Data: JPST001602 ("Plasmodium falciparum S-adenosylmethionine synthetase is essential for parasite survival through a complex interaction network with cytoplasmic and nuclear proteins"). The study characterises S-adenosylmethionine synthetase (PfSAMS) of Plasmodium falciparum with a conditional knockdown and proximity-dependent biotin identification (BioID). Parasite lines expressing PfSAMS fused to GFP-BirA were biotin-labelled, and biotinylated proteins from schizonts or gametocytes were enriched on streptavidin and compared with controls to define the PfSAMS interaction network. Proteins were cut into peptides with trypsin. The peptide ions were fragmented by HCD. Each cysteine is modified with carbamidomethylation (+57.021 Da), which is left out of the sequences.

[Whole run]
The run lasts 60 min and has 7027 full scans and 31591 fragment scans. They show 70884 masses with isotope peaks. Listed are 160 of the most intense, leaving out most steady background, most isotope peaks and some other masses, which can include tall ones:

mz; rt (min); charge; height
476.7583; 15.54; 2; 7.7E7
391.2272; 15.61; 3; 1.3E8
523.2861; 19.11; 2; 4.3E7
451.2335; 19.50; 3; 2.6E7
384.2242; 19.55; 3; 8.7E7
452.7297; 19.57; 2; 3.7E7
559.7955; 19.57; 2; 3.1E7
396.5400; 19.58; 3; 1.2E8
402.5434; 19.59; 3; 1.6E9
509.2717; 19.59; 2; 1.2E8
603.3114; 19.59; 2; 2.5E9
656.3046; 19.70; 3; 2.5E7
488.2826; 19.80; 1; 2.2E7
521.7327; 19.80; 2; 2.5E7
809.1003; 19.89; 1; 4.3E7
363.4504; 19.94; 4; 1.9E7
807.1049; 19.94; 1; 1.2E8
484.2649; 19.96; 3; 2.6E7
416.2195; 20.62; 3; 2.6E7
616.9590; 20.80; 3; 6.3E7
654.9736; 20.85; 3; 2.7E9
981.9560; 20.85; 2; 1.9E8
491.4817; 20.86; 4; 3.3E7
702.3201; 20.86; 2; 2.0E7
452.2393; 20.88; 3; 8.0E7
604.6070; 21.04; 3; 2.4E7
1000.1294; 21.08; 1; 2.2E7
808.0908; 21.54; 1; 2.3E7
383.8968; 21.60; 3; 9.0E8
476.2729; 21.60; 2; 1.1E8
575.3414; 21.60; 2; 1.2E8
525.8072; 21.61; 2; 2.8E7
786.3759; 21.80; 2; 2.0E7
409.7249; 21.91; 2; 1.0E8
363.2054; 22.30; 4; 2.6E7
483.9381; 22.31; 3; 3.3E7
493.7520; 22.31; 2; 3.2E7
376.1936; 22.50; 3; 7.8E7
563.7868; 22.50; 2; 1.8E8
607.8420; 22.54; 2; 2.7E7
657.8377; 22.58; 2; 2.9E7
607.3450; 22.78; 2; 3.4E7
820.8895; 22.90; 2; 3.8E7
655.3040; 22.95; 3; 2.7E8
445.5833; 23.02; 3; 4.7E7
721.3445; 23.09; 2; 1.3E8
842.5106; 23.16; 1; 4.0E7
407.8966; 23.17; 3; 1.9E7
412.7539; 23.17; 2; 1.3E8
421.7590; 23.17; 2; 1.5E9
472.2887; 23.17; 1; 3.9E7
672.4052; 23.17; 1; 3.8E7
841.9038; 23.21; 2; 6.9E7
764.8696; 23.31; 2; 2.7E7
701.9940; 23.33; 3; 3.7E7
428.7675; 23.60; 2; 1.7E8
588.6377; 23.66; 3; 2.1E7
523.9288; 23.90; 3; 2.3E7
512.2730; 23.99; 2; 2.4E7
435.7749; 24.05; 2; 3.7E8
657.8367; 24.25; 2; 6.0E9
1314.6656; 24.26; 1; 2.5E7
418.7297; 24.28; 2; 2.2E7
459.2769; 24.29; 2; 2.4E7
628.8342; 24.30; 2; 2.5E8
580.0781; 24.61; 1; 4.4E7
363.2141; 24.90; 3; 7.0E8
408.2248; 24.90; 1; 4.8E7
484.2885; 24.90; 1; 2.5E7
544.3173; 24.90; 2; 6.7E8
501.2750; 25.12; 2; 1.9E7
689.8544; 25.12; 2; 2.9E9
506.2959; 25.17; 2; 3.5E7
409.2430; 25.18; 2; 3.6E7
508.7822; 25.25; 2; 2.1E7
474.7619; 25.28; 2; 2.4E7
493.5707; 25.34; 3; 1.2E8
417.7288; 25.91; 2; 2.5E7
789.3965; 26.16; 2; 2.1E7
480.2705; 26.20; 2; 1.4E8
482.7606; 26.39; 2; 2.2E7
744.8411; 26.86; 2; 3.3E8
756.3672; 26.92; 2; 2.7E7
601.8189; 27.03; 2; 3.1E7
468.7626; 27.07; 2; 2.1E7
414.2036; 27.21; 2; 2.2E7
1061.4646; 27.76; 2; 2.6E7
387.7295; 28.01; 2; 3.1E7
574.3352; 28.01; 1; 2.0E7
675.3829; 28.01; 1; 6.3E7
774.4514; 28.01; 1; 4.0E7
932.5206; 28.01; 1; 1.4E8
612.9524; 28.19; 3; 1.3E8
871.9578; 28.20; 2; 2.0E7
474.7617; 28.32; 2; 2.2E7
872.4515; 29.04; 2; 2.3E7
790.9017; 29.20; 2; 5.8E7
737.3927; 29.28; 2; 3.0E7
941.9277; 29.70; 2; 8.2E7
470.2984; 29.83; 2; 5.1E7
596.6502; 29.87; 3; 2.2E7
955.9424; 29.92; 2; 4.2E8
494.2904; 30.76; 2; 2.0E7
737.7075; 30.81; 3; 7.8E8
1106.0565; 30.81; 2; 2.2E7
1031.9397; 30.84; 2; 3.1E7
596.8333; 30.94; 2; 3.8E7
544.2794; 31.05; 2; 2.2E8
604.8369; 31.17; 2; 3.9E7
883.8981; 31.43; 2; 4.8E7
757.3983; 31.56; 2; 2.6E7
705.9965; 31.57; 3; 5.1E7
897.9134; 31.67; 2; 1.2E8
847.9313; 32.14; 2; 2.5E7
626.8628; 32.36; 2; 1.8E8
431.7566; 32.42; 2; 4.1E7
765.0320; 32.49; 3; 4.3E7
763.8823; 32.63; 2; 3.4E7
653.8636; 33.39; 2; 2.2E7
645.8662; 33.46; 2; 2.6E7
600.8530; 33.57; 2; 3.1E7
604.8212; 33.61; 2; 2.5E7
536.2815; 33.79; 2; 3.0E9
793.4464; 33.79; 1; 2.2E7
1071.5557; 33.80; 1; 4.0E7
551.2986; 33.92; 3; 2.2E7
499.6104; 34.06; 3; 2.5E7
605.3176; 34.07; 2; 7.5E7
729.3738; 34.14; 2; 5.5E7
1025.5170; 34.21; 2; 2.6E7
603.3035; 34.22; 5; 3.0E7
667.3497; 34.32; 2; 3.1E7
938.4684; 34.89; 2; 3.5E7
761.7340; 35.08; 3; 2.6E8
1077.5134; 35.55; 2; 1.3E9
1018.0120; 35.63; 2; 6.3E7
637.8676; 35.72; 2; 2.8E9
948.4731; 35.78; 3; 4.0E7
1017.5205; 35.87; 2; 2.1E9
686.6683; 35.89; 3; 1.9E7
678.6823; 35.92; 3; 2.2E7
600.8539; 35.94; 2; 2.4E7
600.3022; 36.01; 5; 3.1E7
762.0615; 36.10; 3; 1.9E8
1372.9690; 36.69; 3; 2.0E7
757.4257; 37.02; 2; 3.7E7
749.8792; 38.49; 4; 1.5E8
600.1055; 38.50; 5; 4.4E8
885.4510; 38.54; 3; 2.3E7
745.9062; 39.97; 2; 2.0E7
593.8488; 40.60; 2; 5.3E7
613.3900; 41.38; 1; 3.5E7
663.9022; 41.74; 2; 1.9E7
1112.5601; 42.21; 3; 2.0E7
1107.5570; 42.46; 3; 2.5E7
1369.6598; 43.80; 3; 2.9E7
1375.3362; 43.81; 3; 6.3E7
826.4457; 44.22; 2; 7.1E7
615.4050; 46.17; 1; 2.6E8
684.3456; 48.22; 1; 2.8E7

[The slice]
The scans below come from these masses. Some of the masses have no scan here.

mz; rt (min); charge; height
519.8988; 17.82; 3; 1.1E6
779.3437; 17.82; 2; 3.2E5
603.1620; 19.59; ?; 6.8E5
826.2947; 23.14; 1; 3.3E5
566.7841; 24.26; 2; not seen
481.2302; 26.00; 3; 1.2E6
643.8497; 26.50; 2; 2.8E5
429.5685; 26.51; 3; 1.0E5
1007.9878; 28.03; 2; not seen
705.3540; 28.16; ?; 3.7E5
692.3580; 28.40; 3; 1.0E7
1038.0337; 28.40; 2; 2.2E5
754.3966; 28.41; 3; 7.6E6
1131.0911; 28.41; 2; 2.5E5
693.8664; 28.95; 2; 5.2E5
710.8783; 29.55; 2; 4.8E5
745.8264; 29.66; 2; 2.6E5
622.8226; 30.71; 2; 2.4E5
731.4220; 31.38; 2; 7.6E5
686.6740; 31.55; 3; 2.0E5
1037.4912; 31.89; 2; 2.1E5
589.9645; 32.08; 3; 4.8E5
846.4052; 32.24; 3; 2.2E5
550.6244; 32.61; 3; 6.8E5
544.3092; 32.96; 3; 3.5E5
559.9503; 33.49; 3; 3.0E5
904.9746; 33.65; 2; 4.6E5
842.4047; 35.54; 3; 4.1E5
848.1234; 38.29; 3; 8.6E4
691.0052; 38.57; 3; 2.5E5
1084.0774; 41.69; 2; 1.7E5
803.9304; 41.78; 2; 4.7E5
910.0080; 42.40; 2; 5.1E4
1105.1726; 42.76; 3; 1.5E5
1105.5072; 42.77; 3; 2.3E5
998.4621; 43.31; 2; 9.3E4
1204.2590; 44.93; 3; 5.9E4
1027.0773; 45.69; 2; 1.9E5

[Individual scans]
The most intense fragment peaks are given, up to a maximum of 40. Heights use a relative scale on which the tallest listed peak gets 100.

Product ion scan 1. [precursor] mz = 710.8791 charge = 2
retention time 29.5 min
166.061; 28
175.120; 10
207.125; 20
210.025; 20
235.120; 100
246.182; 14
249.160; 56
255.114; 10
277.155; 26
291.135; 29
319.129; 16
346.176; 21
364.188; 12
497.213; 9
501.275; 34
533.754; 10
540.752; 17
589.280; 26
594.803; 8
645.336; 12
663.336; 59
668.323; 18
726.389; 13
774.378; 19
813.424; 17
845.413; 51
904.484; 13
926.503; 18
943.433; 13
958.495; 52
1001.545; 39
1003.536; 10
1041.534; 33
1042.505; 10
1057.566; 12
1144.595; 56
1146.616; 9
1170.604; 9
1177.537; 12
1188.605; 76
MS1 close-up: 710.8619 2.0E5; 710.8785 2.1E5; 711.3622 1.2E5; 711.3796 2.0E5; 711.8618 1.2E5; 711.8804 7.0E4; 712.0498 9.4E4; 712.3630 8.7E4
First choice: YLSVLAENENLR
ID confidence: confident, 99%
Competing matches: none found
Assigned peaks: 175.12: y1+; 249.16: a2+; 277.16: b2+; 346.18: b3-H2O+; 364.19: b3+; 645.34: y5+; 774.38: y6+; 845.41: y7+; 958.50: y8+; 1057.57: y9+; 1144.60: y10+

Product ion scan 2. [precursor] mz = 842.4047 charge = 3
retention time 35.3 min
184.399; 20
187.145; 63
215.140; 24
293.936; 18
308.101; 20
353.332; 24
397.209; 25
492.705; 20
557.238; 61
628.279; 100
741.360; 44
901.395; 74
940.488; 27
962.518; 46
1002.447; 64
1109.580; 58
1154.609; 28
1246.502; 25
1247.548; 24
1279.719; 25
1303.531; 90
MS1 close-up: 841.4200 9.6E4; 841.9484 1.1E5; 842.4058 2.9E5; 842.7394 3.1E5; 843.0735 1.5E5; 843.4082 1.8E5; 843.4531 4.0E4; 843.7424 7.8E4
First choice: LKLVTDYEFLGDETCIACSYK
ID confidence: confident, 99%
Competing matches: none found
Assigned peaks: 397.21: y3+; 557.24: y4+; 628.28: y5+; 741.36: y6+; 901.40: y7+; 962.52: b8+; 1002.45: y8+; 1109.58: b9+; 1246.50: y10+; 1279.72: b11+; 1303.53: y11+

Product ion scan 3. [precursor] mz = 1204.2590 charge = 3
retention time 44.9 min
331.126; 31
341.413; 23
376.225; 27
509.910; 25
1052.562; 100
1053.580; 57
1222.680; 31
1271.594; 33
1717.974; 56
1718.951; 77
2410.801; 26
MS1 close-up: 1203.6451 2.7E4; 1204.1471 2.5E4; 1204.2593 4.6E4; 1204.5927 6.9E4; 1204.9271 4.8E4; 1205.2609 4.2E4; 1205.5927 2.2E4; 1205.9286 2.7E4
First choice: NDTPCGSTVGSMVAANLSMPGIDIGIPQLAMHSIR
ID confidence: tentative, 60%
Competing matches: none found
Assigned peaks: 331.13: b3+; 1052.56: y9+; 1222.68: y11+; 1717.97: y16+

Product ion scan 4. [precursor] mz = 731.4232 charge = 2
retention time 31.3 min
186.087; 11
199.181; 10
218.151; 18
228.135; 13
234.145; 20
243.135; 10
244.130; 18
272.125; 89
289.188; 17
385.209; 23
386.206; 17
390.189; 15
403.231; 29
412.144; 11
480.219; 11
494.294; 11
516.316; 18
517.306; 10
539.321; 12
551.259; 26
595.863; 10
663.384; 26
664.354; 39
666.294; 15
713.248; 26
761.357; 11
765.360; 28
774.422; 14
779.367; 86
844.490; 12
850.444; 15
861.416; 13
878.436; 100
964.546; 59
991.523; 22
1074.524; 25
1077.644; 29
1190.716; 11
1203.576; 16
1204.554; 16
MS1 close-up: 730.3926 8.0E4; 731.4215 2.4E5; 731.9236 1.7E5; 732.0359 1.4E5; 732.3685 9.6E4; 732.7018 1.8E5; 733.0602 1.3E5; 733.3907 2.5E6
First choice: DGVILGADKVFISK
ID confidence: fairly confident, 90%
Competing matches: none found
Assigned peaks: 234.15: y2+; 244.13: a3+; 272.13: b3+; 385.21: b4+; 494.29: y4+; 539.32: y10++; 595.86: y11++; 964.55: y9+; 1190.72: y11+

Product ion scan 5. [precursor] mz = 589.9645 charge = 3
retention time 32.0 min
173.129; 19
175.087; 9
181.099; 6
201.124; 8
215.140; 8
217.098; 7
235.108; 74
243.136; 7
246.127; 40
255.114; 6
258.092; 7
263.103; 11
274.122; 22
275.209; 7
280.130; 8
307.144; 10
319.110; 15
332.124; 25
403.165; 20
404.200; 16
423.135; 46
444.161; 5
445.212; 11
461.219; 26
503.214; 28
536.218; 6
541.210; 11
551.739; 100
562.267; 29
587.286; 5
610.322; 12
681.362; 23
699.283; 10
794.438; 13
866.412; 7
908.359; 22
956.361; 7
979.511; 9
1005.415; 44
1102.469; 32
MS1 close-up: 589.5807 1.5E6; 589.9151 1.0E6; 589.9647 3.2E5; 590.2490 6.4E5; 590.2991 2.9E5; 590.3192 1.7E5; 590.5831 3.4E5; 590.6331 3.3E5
First choice: NPFEVNCLIAGYDKK
ID confidence: fairly confident, 90%
Competing matches: none found
Assigned peaks: 275.21: y2+; 587.29: b5+; 610.32: y5+; 681.36: y6+; 794.44: y7+

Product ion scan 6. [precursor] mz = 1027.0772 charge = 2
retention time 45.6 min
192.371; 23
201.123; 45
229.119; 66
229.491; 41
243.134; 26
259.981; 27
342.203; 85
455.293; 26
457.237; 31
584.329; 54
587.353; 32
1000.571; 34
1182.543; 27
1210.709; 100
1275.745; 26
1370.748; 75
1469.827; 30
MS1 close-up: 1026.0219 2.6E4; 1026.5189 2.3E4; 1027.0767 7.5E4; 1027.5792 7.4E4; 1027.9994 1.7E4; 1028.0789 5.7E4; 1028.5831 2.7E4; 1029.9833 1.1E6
First choice: DILLEVCPISNVLLNNVK
ID confidence: fairly confident, 90%
Competing matches: none found
Assigned peaks: 201.12: a2+; 229.12: b2+; 243.13: internal LE; 342.20: b3+; 455.29: b4+; 457.24: y4-NH3+; 584.33: b5+; 587.35: y5+; 1000.57: y9+; 1210.71: y11+; 1370.75: y12+; 1469.83: y13+

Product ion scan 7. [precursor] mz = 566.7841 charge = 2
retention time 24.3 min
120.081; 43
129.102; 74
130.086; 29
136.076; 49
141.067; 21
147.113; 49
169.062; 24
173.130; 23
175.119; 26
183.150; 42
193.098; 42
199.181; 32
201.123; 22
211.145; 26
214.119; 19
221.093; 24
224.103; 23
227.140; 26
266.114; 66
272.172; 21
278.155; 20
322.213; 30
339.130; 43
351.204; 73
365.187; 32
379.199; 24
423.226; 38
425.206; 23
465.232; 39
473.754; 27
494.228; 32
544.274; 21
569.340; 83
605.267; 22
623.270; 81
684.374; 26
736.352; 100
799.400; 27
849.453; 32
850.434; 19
First choice: EGPLIEESMK
ID confidence: confident, 99%
Competing matches: none found
Assigned peaks: 129.10: y1-H2O+; 130.09: y1-NH3+; 147.11: y1+; 169.06: b2-H2O+; 266.11: b3-H2O+; 278.16: y2+; 365.19: y3+; 379.20: b4-H2O+; 465.23: y8-NH3++; 473.75: y8++; 494.23: y4+; 605.27: y5-H2O+; 623.27: y5+; 736.35: y6+; 849.45: y7+

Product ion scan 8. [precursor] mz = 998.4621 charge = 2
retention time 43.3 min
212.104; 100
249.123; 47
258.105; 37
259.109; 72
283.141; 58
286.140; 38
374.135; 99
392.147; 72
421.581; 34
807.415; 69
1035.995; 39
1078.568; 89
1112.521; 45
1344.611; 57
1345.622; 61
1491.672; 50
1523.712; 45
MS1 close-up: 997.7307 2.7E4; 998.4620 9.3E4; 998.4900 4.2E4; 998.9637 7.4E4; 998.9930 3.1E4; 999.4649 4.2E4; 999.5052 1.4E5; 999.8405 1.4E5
First choice: EFDIFTMNVSEYEIMK
ID confidence: fairly confident, 90%
Competing matches: none found
Assigned peaks: 249.12: a2+; 259.11: b2-H2O+; 374.14: b3-H2O+; 392.15: b3+; 1112.52: y9+; 1344.61: y11+; 1345.62: y11+ M+1; 1491.67: y12+

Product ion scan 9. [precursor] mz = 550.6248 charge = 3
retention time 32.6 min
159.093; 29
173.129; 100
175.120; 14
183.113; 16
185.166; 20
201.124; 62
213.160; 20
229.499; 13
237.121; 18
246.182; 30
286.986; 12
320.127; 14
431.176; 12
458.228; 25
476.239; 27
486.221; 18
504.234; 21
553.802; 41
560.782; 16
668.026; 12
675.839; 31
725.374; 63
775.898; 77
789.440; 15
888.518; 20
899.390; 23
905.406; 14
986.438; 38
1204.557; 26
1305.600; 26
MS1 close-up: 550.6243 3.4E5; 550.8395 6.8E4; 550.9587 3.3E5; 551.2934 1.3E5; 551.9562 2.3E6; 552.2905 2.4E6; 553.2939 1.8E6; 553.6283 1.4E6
First choice: VTVEDERFEWLVK
ID confidence: fairly confident, 90%
Competing matches: none found
Assigned peaks: 159.09: imm(W); 173.13: a2+; 183.11: b2-H2O+; 185.17: internal LV-CO; 201.12: b2+; 213.16: internal LV; 246.18: y2+; 553.80: y8++; 675.84: y10++; 725.37: y11++; 775.90: y12++

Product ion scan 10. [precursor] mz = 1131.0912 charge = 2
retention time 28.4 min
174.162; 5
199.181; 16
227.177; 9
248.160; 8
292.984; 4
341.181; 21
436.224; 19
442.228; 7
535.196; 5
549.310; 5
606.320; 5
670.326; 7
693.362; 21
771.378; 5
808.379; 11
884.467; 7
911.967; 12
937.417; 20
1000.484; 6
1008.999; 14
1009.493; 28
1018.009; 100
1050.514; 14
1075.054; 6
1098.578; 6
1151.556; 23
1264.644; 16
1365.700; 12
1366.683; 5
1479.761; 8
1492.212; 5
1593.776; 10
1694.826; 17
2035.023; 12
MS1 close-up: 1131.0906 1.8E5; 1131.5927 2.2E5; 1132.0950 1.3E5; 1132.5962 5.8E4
First choice: IIPDKTNNTLTIEDSGIGMTK
ID confidence: confident, 99%
Competing matches: none found
Assigned peaks: 199.18: a2+; 227.18: b2+; 248.16: y2+; 341.18: internal PDK; 436.22: y4+; 442.23: internal PDKT; 549.31: y5+; 606.32: y6+; 693.36: y7+; 808.38: y8+; 911.97: y17++; 937.42: y9+; 1009.00: y19-H2O++; 1009.49: y19-NH3++; 1018.01: y19++; 1050.51: y10+; 1151.56: y11+; 1264.64: y12+; 1365.70: y13+; 1479.76: y14+; 1593.78: y15+; 1694.83: y16+; 2035.02: y19+

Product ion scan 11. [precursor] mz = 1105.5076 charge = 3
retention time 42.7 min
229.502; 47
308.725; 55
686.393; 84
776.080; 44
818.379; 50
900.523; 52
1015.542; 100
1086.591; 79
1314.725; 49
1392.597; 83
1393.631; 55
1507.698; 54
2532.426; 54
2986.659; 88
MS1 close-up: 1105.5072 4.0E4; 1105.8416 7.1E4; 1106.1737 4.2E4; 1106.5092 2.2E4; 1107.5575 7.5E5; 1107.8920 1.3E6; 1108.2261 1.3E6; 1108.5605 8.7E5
First choice: GCDTRFDVDNLVDMCNSDLADTIGNLVQR as its M+1 isotope
ID confidence: tentative, 60%
Competing matches: none found
Assigned peaks: 686.39: y6+; 900.52: y8+; 1015.54: y9+; 1086.59: y10+; 1314.73: y12+; 1392.60: b12+

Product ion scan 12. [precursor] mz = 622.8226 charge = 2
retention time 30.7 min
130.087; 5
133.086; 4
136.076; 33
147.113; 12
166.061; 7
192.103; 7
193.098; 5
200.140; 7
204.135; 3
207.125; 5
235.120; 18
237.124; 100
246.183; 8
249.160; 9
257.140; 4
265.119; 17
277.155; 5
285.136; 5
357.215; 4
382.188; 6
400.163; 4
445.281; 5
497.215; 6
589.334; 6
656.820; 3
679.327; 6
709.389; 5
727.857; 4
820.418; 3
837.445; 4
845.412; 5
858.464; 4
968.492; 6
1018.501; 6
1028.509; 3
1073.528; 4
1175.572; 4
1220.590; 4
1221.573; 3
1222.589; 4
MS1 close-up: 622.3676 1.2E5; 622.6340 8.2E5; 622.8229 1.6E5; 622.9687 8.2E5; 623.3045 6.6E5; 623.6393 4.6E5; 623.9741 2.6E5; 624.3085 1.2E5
First choice: LYMQSISAFGK
ID confidence: confident, 99%
Competing matches: none found
Assigned peaks: 130.09: y1-NH3+; 136.08: imm(Y); 147.11: y1+; 204.14: y2+; 249.16: a2+; 277.16: b2+; 709.39: y7+; 820.42: y8-NH3+; 837.45: y8+; 968.49: y9+

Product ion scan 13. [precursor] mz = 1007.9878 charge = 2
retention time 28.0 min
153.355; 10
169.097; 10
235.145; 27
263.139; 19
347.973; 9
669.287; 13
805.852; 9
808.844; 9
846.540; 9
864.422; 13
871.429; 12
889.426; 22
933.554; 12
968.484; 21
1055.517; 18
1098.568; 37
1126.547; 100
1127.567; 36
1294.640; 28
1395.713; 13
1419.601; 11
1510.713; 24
First choice: YVLTGRYDSAPATDGSGTAL
ID confidence: fairly confident, 90%
Competing matches: none found
Assigned peaks: 169.10: internal AP; 235.15: a2+; 263.14: b2+; 889.43: y10+; 968.48: b8+; 1055.52: b9+; 1126.55: b10+; 1294.64: b12+; 1510.71: b14+

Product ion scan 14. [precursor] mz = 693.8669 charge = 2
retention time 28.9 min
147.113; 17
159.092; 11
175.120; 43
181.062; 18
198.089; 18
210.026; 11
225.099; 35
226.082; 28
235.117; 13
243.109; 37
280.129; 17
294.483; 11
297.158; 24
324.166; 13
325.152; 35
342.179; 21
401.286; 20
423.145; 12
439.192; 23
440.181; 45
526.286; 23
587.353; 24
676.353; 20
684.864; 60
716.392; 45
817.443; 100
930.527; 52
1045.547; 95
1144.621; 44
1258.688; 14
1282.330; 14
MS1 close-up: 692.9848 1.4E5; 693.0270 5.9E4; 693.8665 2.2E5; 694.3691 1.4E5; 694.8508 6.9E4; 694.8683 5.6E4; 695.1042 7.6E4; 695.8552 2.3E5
First choice: QNVDITEADIIR
ID confidence: confident, 99%
Competing matches: none found
Assigned peaks: 175.12: y1+; 225.10: b2-H2O+; 226.08: b2-NH3+; 243.11: b2+; 324.17: b3-H2O+; 325.15: b3-NH3+; 342.18: b3+; 401.29: y3+; 439.19: b4-H2O+; 440.18: b4-NH3+; 587.35: y5+; 684.86: prec-H2O++; 716.39: y6+; 817.44: y7+; 930.53: y8+; 1045.55: y9+; 1144.62: y10+

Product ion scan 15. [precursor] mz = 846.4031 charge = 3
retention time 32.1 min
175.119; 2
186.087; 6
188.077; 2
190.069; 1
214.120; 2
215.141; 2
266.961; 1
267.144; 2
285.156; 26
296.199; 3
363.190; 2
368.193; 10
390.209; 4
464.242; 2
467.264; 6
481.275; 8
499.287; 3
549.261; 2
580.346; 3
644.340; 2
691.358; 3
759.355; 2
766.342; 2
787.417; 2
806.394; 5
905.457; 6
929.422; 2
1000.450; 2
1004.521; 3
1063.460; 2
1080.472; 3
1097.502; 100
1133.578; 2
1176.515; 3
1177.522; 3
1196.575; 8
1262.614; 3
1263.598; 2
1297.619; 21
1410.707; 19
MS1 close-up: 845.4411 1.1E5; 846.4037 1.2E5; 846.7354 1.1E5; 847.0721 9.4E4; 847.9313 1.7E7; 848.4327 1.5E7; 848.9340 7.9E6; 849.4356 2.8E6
First choice: KNSNTVDSSENVEEVVDNLTSEK
ID confidence: fairly confident, 90%
Competing matches: none found
Assigned peaks: 363.19: y3+; 464.24: y4+; 644.34: b6+; 691.36: y6+; 759.36: b7+; 806.39: y7+; 905.46: y8+; 1004.52: y9+; 1133.58: y10+; 1176.52: b11+; 1177.52: b11+ M+1; 1262.61: y11+

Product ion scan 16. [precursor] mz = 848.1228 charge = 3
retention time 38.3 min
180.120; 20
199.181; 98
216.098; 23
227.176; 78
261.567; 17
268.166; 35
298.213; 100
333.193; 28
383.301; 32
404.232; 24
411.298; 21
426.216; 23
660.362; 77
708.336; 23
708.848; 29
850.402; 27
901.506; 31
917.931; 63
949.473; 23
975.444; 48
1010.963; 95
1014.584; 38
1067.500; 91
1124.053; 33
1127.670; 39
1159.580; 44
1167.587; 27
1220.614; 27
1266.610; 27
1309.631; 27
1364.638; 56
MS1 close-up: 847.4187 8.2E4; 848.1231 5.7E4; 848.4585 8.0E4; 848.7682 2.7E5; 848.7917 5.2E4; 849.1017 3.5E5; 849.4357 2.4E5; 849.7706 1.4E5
First choice: KSLLDVQEECNVILQLPTEVSK
ID confidence: tentative, 60%
Competing matches: none found
Assigned peaks: 660.36: y6+; 708.34: b12++; 901.51: y8+; 1014.58: y9+; 1127.67: y10+

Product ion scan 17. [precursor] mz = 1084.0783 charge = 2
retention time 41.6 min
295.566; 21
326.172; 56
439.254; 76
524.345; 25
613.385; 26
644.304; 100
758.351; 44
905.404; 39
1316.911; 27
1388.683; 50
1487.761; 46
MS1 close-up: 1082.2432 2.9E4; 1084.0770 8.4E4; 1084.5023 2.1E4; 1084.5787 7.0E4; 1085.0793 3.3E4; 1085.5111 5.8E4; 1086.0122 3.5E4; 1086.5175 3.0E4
First choice: IPIDIQVGDVVIFNPNDGNK
ID confidence: fairly confident, 90%
Competing matches: none found
Assigned peaks: 326.17: internal PID; 439.25: b4+; 644.30: y6+; 758.35: y7+; 905.40: y8+; 1388.68: y13+; 1487.76: y14+

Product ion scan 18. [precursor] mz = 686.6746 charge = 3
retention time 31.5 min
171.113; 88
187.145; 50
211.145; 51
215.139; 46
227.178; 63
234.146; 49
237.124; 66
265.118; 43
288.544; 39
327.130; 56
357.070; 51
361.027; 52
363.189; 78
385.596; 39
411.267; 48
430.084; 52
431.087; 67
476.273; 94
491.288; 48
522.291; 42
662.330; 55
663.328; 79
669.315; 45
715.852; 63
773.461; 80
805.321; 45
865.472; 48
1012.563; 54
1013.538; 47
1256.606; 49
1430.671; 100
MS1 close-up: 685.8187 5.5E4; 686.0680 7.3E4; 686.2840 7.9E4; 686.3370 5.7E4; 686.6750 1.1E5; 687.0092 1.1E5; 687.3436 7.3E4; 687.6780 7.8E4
First choice: GIENTISSDEFFNIKESK
ID confidence: fairly confident, 90%
Competing matches: none found
Assigned peaks: 171.11: b2+; 234.15: y2+; 363.19: y3+; 491.29: y4+; 663.33: y11-H2O++; 715.85: y12++; 865.47: y7+; 1012.56: y8+; 1256.61: y10+; 1430.67: y12+

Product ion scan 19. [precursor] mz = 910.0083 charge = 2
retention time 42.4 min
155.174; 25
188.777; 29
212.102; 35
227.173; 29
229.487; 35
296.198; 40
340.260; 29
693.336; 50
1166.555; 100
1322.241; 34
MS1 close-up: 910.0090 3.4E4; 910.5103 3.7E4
First choice: ILLISLPGAFTPTCSTK
ID confidence: fairly confident, 90%
Competing matches: none found
Assigned peaks: 227.17: b2+; 340.26: b3+; 693.34: y6+; 1166.56: y11+

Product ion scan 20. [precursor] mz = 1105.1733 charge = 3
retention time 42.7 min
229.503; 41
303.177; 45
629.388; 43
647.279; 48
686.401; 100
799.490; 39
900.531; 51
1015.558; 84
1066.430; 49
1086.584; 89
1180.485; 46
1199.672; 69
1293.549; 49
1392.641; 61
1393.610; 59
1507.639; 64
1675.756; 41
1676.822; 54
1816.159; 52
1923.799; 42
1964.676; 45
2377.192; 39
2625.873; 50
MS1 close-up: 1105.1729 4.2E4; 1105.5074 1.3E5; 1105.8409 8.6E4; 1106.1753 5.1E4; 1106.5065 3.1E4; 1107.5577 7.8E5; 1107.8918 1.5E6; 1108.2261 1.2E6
First choice: GCDTRFDVDNLVDMCNSDLADTIGNLVQR
ID confidence: fairly confident, 90%
Competing matches: none found
Assigned peaks: 303.18: y2+; 647.28: b11++; 686.40: y6+; 799.49: y7+; 900.53: y8+; 1015.56: y9+; 1066.43: b9+; 1086.58: y10+; 1180.49: b10+; 1199.67: y11+; 1293.55: b11+; 1392.64: b12+; 1507.64: b13+

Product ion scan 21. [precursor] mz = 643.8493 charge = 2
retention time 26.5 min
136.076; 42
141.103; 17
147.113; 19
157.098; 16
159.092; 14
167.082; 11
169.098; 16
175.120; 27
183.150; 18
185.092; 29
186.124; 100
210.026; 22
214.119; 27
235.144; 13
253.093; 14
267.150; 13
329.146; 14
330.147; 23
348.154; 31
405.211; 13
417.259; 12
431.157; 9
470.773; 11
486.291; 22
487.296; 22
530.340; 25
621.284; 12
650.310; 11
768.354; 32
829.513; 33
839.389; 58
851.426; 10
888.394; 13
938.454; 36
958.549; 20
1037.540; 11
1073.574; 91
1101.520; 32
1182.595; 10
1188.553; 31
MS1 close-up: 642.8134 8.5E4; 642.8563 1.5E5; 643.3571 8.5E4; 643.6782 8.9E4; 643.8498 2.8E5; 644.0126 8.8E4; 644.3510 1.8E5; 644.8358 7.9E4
First choice: NVDEWILNKR
ID confidence: confident, 99%
Competing matches: none found
Assigned peaks: 159.09: imm(W); 175.12: y1+; 186.12: a2+; 214.12: b2+; 329.15: b3+; 417.26: y3+; 431.16: internal DEW; 470.77: y7-H2O++; 530.34: y4+; 829.51: y6+; 958.55: y7+; 1073.57: y8+

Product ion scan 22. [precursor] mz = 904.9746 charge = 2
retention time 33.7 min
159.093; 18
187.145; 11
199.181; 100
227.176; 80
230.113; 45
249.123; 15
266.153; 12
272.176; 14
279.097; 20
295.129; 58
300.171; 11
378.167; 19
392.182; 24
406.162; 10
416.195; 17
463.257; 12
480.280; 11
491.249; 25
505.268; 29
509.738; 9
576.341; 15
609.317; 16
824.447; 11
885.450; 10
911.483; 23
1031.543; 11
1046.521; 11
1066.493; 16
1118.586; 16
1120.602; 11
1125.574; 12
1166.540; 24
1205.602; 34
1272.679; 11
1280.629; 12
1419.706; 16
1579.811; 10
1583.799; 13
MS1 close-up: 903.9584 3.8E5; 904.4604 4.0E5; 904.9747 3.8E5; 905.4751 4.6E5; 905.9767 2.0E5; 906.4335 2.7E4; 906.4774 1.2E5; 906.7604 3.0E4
First choice: ILYDVSSKPPATIEFE
ID confidence: confident, 99%
Competing matches: none found
Assigned peaks: 199.18: a2+; 227.18: b2+; 266.15: internal PPA; 279.10: internal YD; 295.13: y2+; 378.17: internal YDV; 392.18: internal LYD; 406.16: y3-H2O+; 480.28: internal PPATI; 491.25: internal LYDV; 505.27: b4+; 1031.54: y9+; 1118.59: y10+; 1205.60: y11+; 1272.68: b12+; 1419.71: y13+

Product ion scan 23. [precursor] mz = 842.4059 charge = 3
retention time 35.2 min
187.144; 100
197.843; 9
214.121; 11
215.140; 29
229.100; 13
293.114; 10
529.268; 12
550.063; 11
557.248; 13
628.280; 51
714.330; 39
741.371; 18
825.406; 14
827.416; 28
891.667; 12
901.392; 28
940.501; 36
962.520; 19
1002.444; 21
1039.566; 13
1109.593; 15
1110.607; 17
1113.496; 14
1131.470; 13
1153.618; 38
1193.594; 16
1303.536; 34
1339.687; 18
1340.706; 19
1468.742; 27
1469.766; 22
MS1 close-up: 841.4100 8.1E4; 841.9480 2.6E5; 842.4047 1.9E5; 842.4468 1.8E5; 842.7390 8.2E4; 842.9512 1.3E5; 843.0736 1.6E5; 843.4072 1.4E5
The same precursor as scan 2 and at about the same time. Recurring here: that scan's b8+, b9+, y4+, y5+, y6+, y7+, y8+ and y11+.
First choice: LKLVTDYEFLGDETCIACSYK
ID confidence: fairly confident, 90%
Competing matches: none found
Assigned peaks: 557.25: y4+; 628.28: y5+; 741.37: y6+; 901.39: y7+; 962.52: b8+; 1002.44: y8+; 1109.59: b9+; 1113.50: y9-H2O+; 1131.47: y9+; 1303.54: y11+
Probable co-eluting peptide: TIESVNVIISTYTDK, charge 2, m/z 841.95; its peaks: 215.14: b2+; 714.33: y6+; 827.42: y7+; 940.50: y8+; 1039.57: y9+; 1153.62: y10+

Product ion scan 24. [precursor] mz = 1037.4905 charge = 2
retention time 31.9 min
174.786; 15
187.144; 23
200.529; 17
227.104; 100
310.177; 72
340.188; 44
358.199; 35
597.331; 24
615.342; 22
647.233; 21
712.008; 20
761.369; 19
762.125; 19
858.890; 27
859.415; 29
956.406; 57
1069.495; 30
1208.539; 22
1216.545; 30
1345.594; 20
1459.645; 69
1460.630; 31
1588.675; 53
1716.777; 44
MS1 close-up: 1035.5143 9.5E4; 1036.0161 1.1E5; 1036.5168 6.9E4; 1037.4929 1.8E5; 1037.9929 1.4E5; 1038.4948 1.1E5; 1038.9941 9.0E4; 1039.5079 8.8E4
First choice: (ac)-TTIKENEFLCDEEIYK
ID confidence: confident, 99%
Competing matches: none found
Assigned peaks: 227.10: b2-H2O+; 310.18: y2+; 340.19: b3-H2O+; 358.20: b3+; 597.33: b5-H2O+; 615.34: b5+; 858.89: y13++; 956.41: y7+; 1069.50: y8+; 1216.55: y9+; 1345.59: y10+; 1459.65: y11+; 1588.68: y12+; 1716.78: y13+

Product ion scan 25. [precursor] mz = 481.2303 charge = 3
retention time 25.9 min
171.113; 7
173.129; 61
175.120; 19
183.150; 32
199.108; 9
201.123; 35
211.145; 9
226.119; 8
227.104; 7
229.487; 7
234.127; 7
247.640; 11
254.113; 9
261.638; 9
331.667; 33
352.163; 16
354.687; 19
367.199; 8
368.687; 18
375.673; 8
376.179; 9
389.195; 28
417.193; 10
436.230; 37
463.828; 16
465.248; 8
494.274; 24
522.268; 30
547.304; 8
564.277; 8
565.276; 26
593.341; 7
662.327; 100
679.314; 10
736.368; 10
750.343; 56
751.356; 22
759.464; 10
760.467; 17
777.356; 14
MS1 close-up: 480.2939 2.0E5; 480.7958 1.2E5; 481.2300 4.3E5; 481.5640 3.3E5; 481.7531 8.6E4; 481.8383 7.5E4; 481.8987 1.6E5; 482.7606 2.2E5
First choice: no peptide assigned

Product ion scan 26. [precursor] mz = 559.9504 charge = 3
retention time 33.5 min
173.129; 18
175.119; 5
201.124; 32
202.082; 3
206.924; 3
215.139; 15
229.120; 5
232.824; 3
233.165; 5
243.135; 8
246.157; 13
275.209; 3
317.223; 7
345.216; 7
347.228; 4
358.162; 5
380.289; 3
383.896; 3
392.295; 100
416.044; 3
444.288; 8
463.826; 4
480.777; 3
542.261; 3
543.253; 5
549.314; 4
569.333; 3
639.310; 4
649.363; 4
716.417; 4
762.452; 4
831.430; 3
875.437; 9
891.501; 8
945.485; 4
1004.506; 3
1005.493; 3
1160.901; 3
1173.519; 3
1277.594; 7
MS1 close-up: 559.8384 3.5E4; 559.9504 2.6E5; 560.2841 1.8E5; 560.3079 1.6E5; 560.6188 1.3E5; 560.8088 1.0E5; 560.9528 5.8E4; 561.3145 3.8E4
First choice: LSSISNMNDFFFKK
ID confidence: fairly confident, 90%
Competing matches: none found
Assigned peaks: 173.13: a2+; 201.12: b2+; 275.21: y2+; 639.31: y10++; 716.42: y5+; 831.43: y6+; 945.49: y7+; 1173.52: y9-NH3+; 1277.59: y10+

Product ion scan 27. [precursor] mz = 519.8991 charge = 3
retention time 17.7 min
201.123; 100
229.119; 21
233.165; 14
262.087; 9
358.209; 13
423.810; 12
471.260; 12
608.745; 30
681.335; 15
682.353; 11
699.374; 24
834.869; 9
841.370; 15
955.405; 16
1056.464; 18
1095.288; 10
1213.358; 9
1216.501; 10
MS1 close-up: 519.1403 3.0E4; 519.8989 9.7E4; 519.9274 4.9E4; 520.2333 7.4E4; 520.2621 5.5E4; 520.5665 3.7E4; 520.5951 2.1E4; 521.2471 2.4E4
First choice: DIICTNCEGHGGPK
ID confidence: confident, 99%
Competing matches: none found
Assigned peaks: 201.12: a2+; 229.12: b2+; 262.09: internal CT; 358.21: y4+; 608.75: y11++; 681.34: y7+; 841.37: y8+; 955.41: y9+; 1056.46: y10+; 1216.50: y11+

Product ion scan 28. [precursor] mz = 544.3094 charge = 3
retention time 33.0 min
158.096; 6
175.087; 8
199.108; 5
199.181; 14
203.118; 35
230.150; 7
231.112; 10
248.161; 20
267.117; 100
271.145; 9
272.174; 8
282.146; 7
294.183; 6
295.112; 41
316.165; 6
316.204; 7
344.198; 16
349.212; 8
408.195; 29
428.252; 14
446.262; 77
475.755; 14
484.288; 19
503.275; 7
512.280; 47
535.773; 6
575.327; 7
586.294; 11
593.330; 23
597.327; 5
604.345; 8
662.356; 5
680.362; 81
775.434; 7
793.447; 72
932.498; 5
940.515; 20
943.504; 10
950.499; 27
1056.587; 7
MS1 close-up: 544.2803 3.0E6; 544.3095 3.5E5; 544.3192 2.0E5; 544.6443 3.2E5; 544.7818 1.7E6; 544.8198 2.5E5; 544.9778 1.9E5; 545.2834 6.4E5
First choice: LINPHILMLGQEPR
ID confidence: fairly confident, 90%
Competing matches: none found
Assigned peaks: 199.18: a2+; 272.17: y2+; 575.33: b5+; 586.29: y5+; 597.33: y10++; 943.50: y8+; 1056.59: y9+
Probable co-eluting peptide: M(ox)FLSFPTTK, charge 2, m/z 544.28; its peaks: 248.16: y2+; 295.11: b2+; 408.20: b3+; 446.26: y4+; 593.33: y5+; 680.36: y6+; 793.45: y7+; 940.52: y8+

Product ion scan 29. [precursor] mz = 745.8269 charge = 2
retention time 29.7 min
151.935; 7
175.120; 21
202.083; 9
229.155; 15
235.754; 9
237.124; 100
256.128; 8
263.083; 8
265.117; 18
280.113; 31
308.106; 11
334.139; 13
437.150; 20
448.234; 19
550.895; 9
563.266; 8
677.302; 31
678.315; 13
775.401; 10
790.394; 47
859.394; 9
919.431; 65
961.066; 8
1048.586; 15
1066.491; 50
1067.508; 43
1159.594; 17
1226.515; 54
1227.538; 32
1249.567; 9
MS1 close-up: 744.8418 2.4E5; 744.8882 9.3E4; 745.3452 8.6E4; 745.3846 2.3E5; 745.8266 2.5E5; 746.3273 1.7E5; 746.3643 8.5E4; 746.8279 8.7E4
First choice: TYCFEINDCIR
ID confidence: confident, 99%
Competing matches: none found
Assigned peaks: 175.12: y1+; 237.12: a2+; 265.12: b2+; 280.11: internal CF-CO; 308.11: internal CF; 437.15: internal CFE; 448.23: y3+; 563.27: y4+; 677.30: y5+; 790.39: y6+; 919.43: y7+; 1066.49: y8+; 1226.52: y9+

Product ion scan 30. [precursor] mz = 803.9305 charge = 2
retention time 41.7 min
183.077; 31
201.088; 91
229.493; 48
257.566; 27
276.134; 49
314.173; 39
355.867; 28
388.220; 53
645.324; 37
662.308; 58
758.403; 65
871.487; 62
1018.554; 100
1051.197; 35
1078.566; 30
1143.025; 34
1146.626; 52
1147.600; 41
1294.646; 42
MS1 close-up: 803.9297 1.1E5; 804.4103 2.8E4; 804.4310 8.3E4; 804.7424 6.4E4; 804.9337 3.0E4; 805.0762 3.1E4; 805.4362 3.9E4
First choice: EALFQFILEQGPSK
ID confidence: confident, 99%
Competing matches: none found
Assigned peaks: 183.08: b2-H2O+; 201.09: b2+; 276.13: internal FQ; 314.17: b3+; 388.22: y4+; 645.32: y6+; 758.40: y7+; 871.49: y8+; 1018.55: y9+; 1146.63: y10+

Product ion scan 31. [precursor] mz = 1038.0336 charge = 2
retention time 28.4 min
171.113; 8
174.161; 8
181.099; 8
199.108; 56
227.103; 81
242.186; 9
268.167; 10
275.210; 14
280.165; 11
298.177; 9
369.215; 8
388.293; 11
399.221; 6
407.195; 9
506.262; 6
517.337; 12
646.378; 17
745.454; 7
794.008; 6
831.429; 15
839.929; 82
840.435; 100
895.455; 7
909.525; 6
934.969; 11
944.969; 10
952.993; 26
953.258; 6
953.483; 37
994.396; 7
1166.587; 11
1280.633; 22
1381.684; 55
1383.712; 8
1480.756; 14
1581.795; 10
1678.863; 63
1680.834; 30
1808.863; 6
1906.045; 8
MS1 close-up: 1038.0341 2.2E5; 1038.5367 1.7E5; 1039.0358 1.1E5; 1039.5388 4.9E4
First choice: GLPEPTVTNEEYVEELKK
ID confidence: confident, 99%
Competing matches: none found
Assigned peaks: 171.11: b2+; 181.10: internal PT-H2O; 199.11: internal PT; 227.10: internal PE; 242.19: internal LK; 268.17: b3+; 275.21: y2+; 280.17: internal PTV-H2O; 298.18: internal PTV; 388.29: y3+; 517.34: y4+; 646.38: y5+; 745.45: y6+; 831.43: y14-NH3++; 839.93: y14++; 840.44: y14++ M+1; 895.46: y15-H2O++; 952.99: y16++; 1166.59: y9+; 1280.63: y10+; 1381.68: y11+; 1480.76: y12+; 1581.80: y13+; 1678.86: y14+

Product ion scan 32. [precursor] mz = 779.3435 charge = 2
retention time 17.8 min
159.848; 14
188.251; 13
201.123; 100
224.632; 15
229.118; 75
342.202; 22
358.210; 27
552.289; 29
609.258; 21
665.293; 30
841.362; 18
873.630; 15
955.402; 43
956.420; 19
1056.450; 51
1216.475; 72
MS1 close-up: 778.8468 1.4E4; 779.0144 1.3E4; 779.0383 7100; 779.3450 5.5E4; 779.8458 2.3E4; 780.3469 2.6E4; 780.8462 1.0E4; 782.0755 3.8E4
The same neutral mass as scan 27, at another charge and at about the same time. Shared peaks include scan 27's b2+, y4+, y8+, y9+, y10+ and y11+.
First choice: DIICTNCEGHGGPK
ID confidence: confident, 99%
Competing matches: none found
Assigned peaks: 201.12: a2+; 229.12: b2+; 342.20: b3+; 358.21: y4+; 552.29: y6+; 665.29: y12++; 841.36: y8+; 955.40: y9+; 1056.45: y10+; 1216.48: y11+

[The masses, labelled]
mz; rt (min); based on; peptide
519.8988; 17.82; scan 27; DIICTNCEGHGGPK
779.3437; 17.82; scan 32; DIICTNCEGHGGPK
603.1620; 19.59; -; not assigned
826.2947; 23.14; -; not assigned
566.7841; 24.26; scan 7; EGPLIEESMK
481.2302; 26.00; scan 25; not assigned
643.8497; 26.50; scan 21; NVDEWILNKR
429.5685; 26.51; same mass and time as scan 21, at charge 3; NVDEWILNKR
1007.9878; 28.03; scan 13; YVLTGRYDSAPATDGSGTAL
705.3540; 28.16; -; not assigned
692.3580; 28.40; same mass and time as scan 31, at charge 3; GLPEPTVTNEEYVEELKK
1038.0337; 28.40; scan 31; GLPEPTVTNEEYVEELKK
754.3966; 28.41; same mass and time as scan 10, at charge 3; IIPDKTNNTLTIEDSGIGMTK
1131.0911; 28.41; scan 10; IIPDKTNNTLTIEDSGIGMTK
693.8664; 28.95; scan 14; QNVDITEADIIR
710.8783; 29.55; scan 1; YLSVLAENENLR
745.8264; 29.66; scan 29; TYCFEINDCIR
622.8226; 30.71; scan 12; LYMQSISAFGK
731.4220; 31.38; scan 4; DGVILGADKVFISK
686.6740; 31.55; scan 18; GIENTISSDEFFNIKESK
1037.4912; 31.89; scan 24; (ac)-TTIKENEFLCDEEIYK
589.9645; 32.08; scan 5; NPFEVNCLIAGYDKK
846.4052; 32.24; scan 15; KNSNTVDSSENVEEVVDNLTSEK
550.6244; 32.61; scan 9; VTVEDERFEWLVK
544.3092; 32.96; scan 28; LINPHILMLGQEPR
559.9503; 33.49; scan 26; LSSISNMNDFFFKK
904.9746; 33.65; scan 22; ILYDVSSKPPATIEFE
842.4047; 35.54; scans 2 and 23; LKLVTDYEFLGDETCIACSYK
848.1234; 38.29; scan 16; KSLLDVQEECNVILQLPTEVSK (uncertain)
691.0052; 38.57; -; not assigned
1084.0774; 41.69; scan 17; IPIDIQVGDVVIFNPNDGNK
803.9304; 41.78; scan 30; EALFQFILEQGPSK
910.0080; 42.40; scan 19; ILLISLPGAFTPTCSTK
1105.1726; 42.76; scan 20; GCDTRFDVDNLVDMCNSDLADTIGNLVQR
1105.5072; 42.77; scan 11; GCDTRFDVDNLVDMCNSDLADTIGNLVQR as its M+1 isotope (uncertain)
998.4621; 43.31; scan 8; EFDIFTMNVSEYEIMK
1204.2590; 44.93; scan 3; NDTPCGSTVGSMVAANLSMPGIDIGIPQLAMHSIR (uncertain)
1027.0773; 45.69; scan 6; DILLEVCPISNVLLNNVK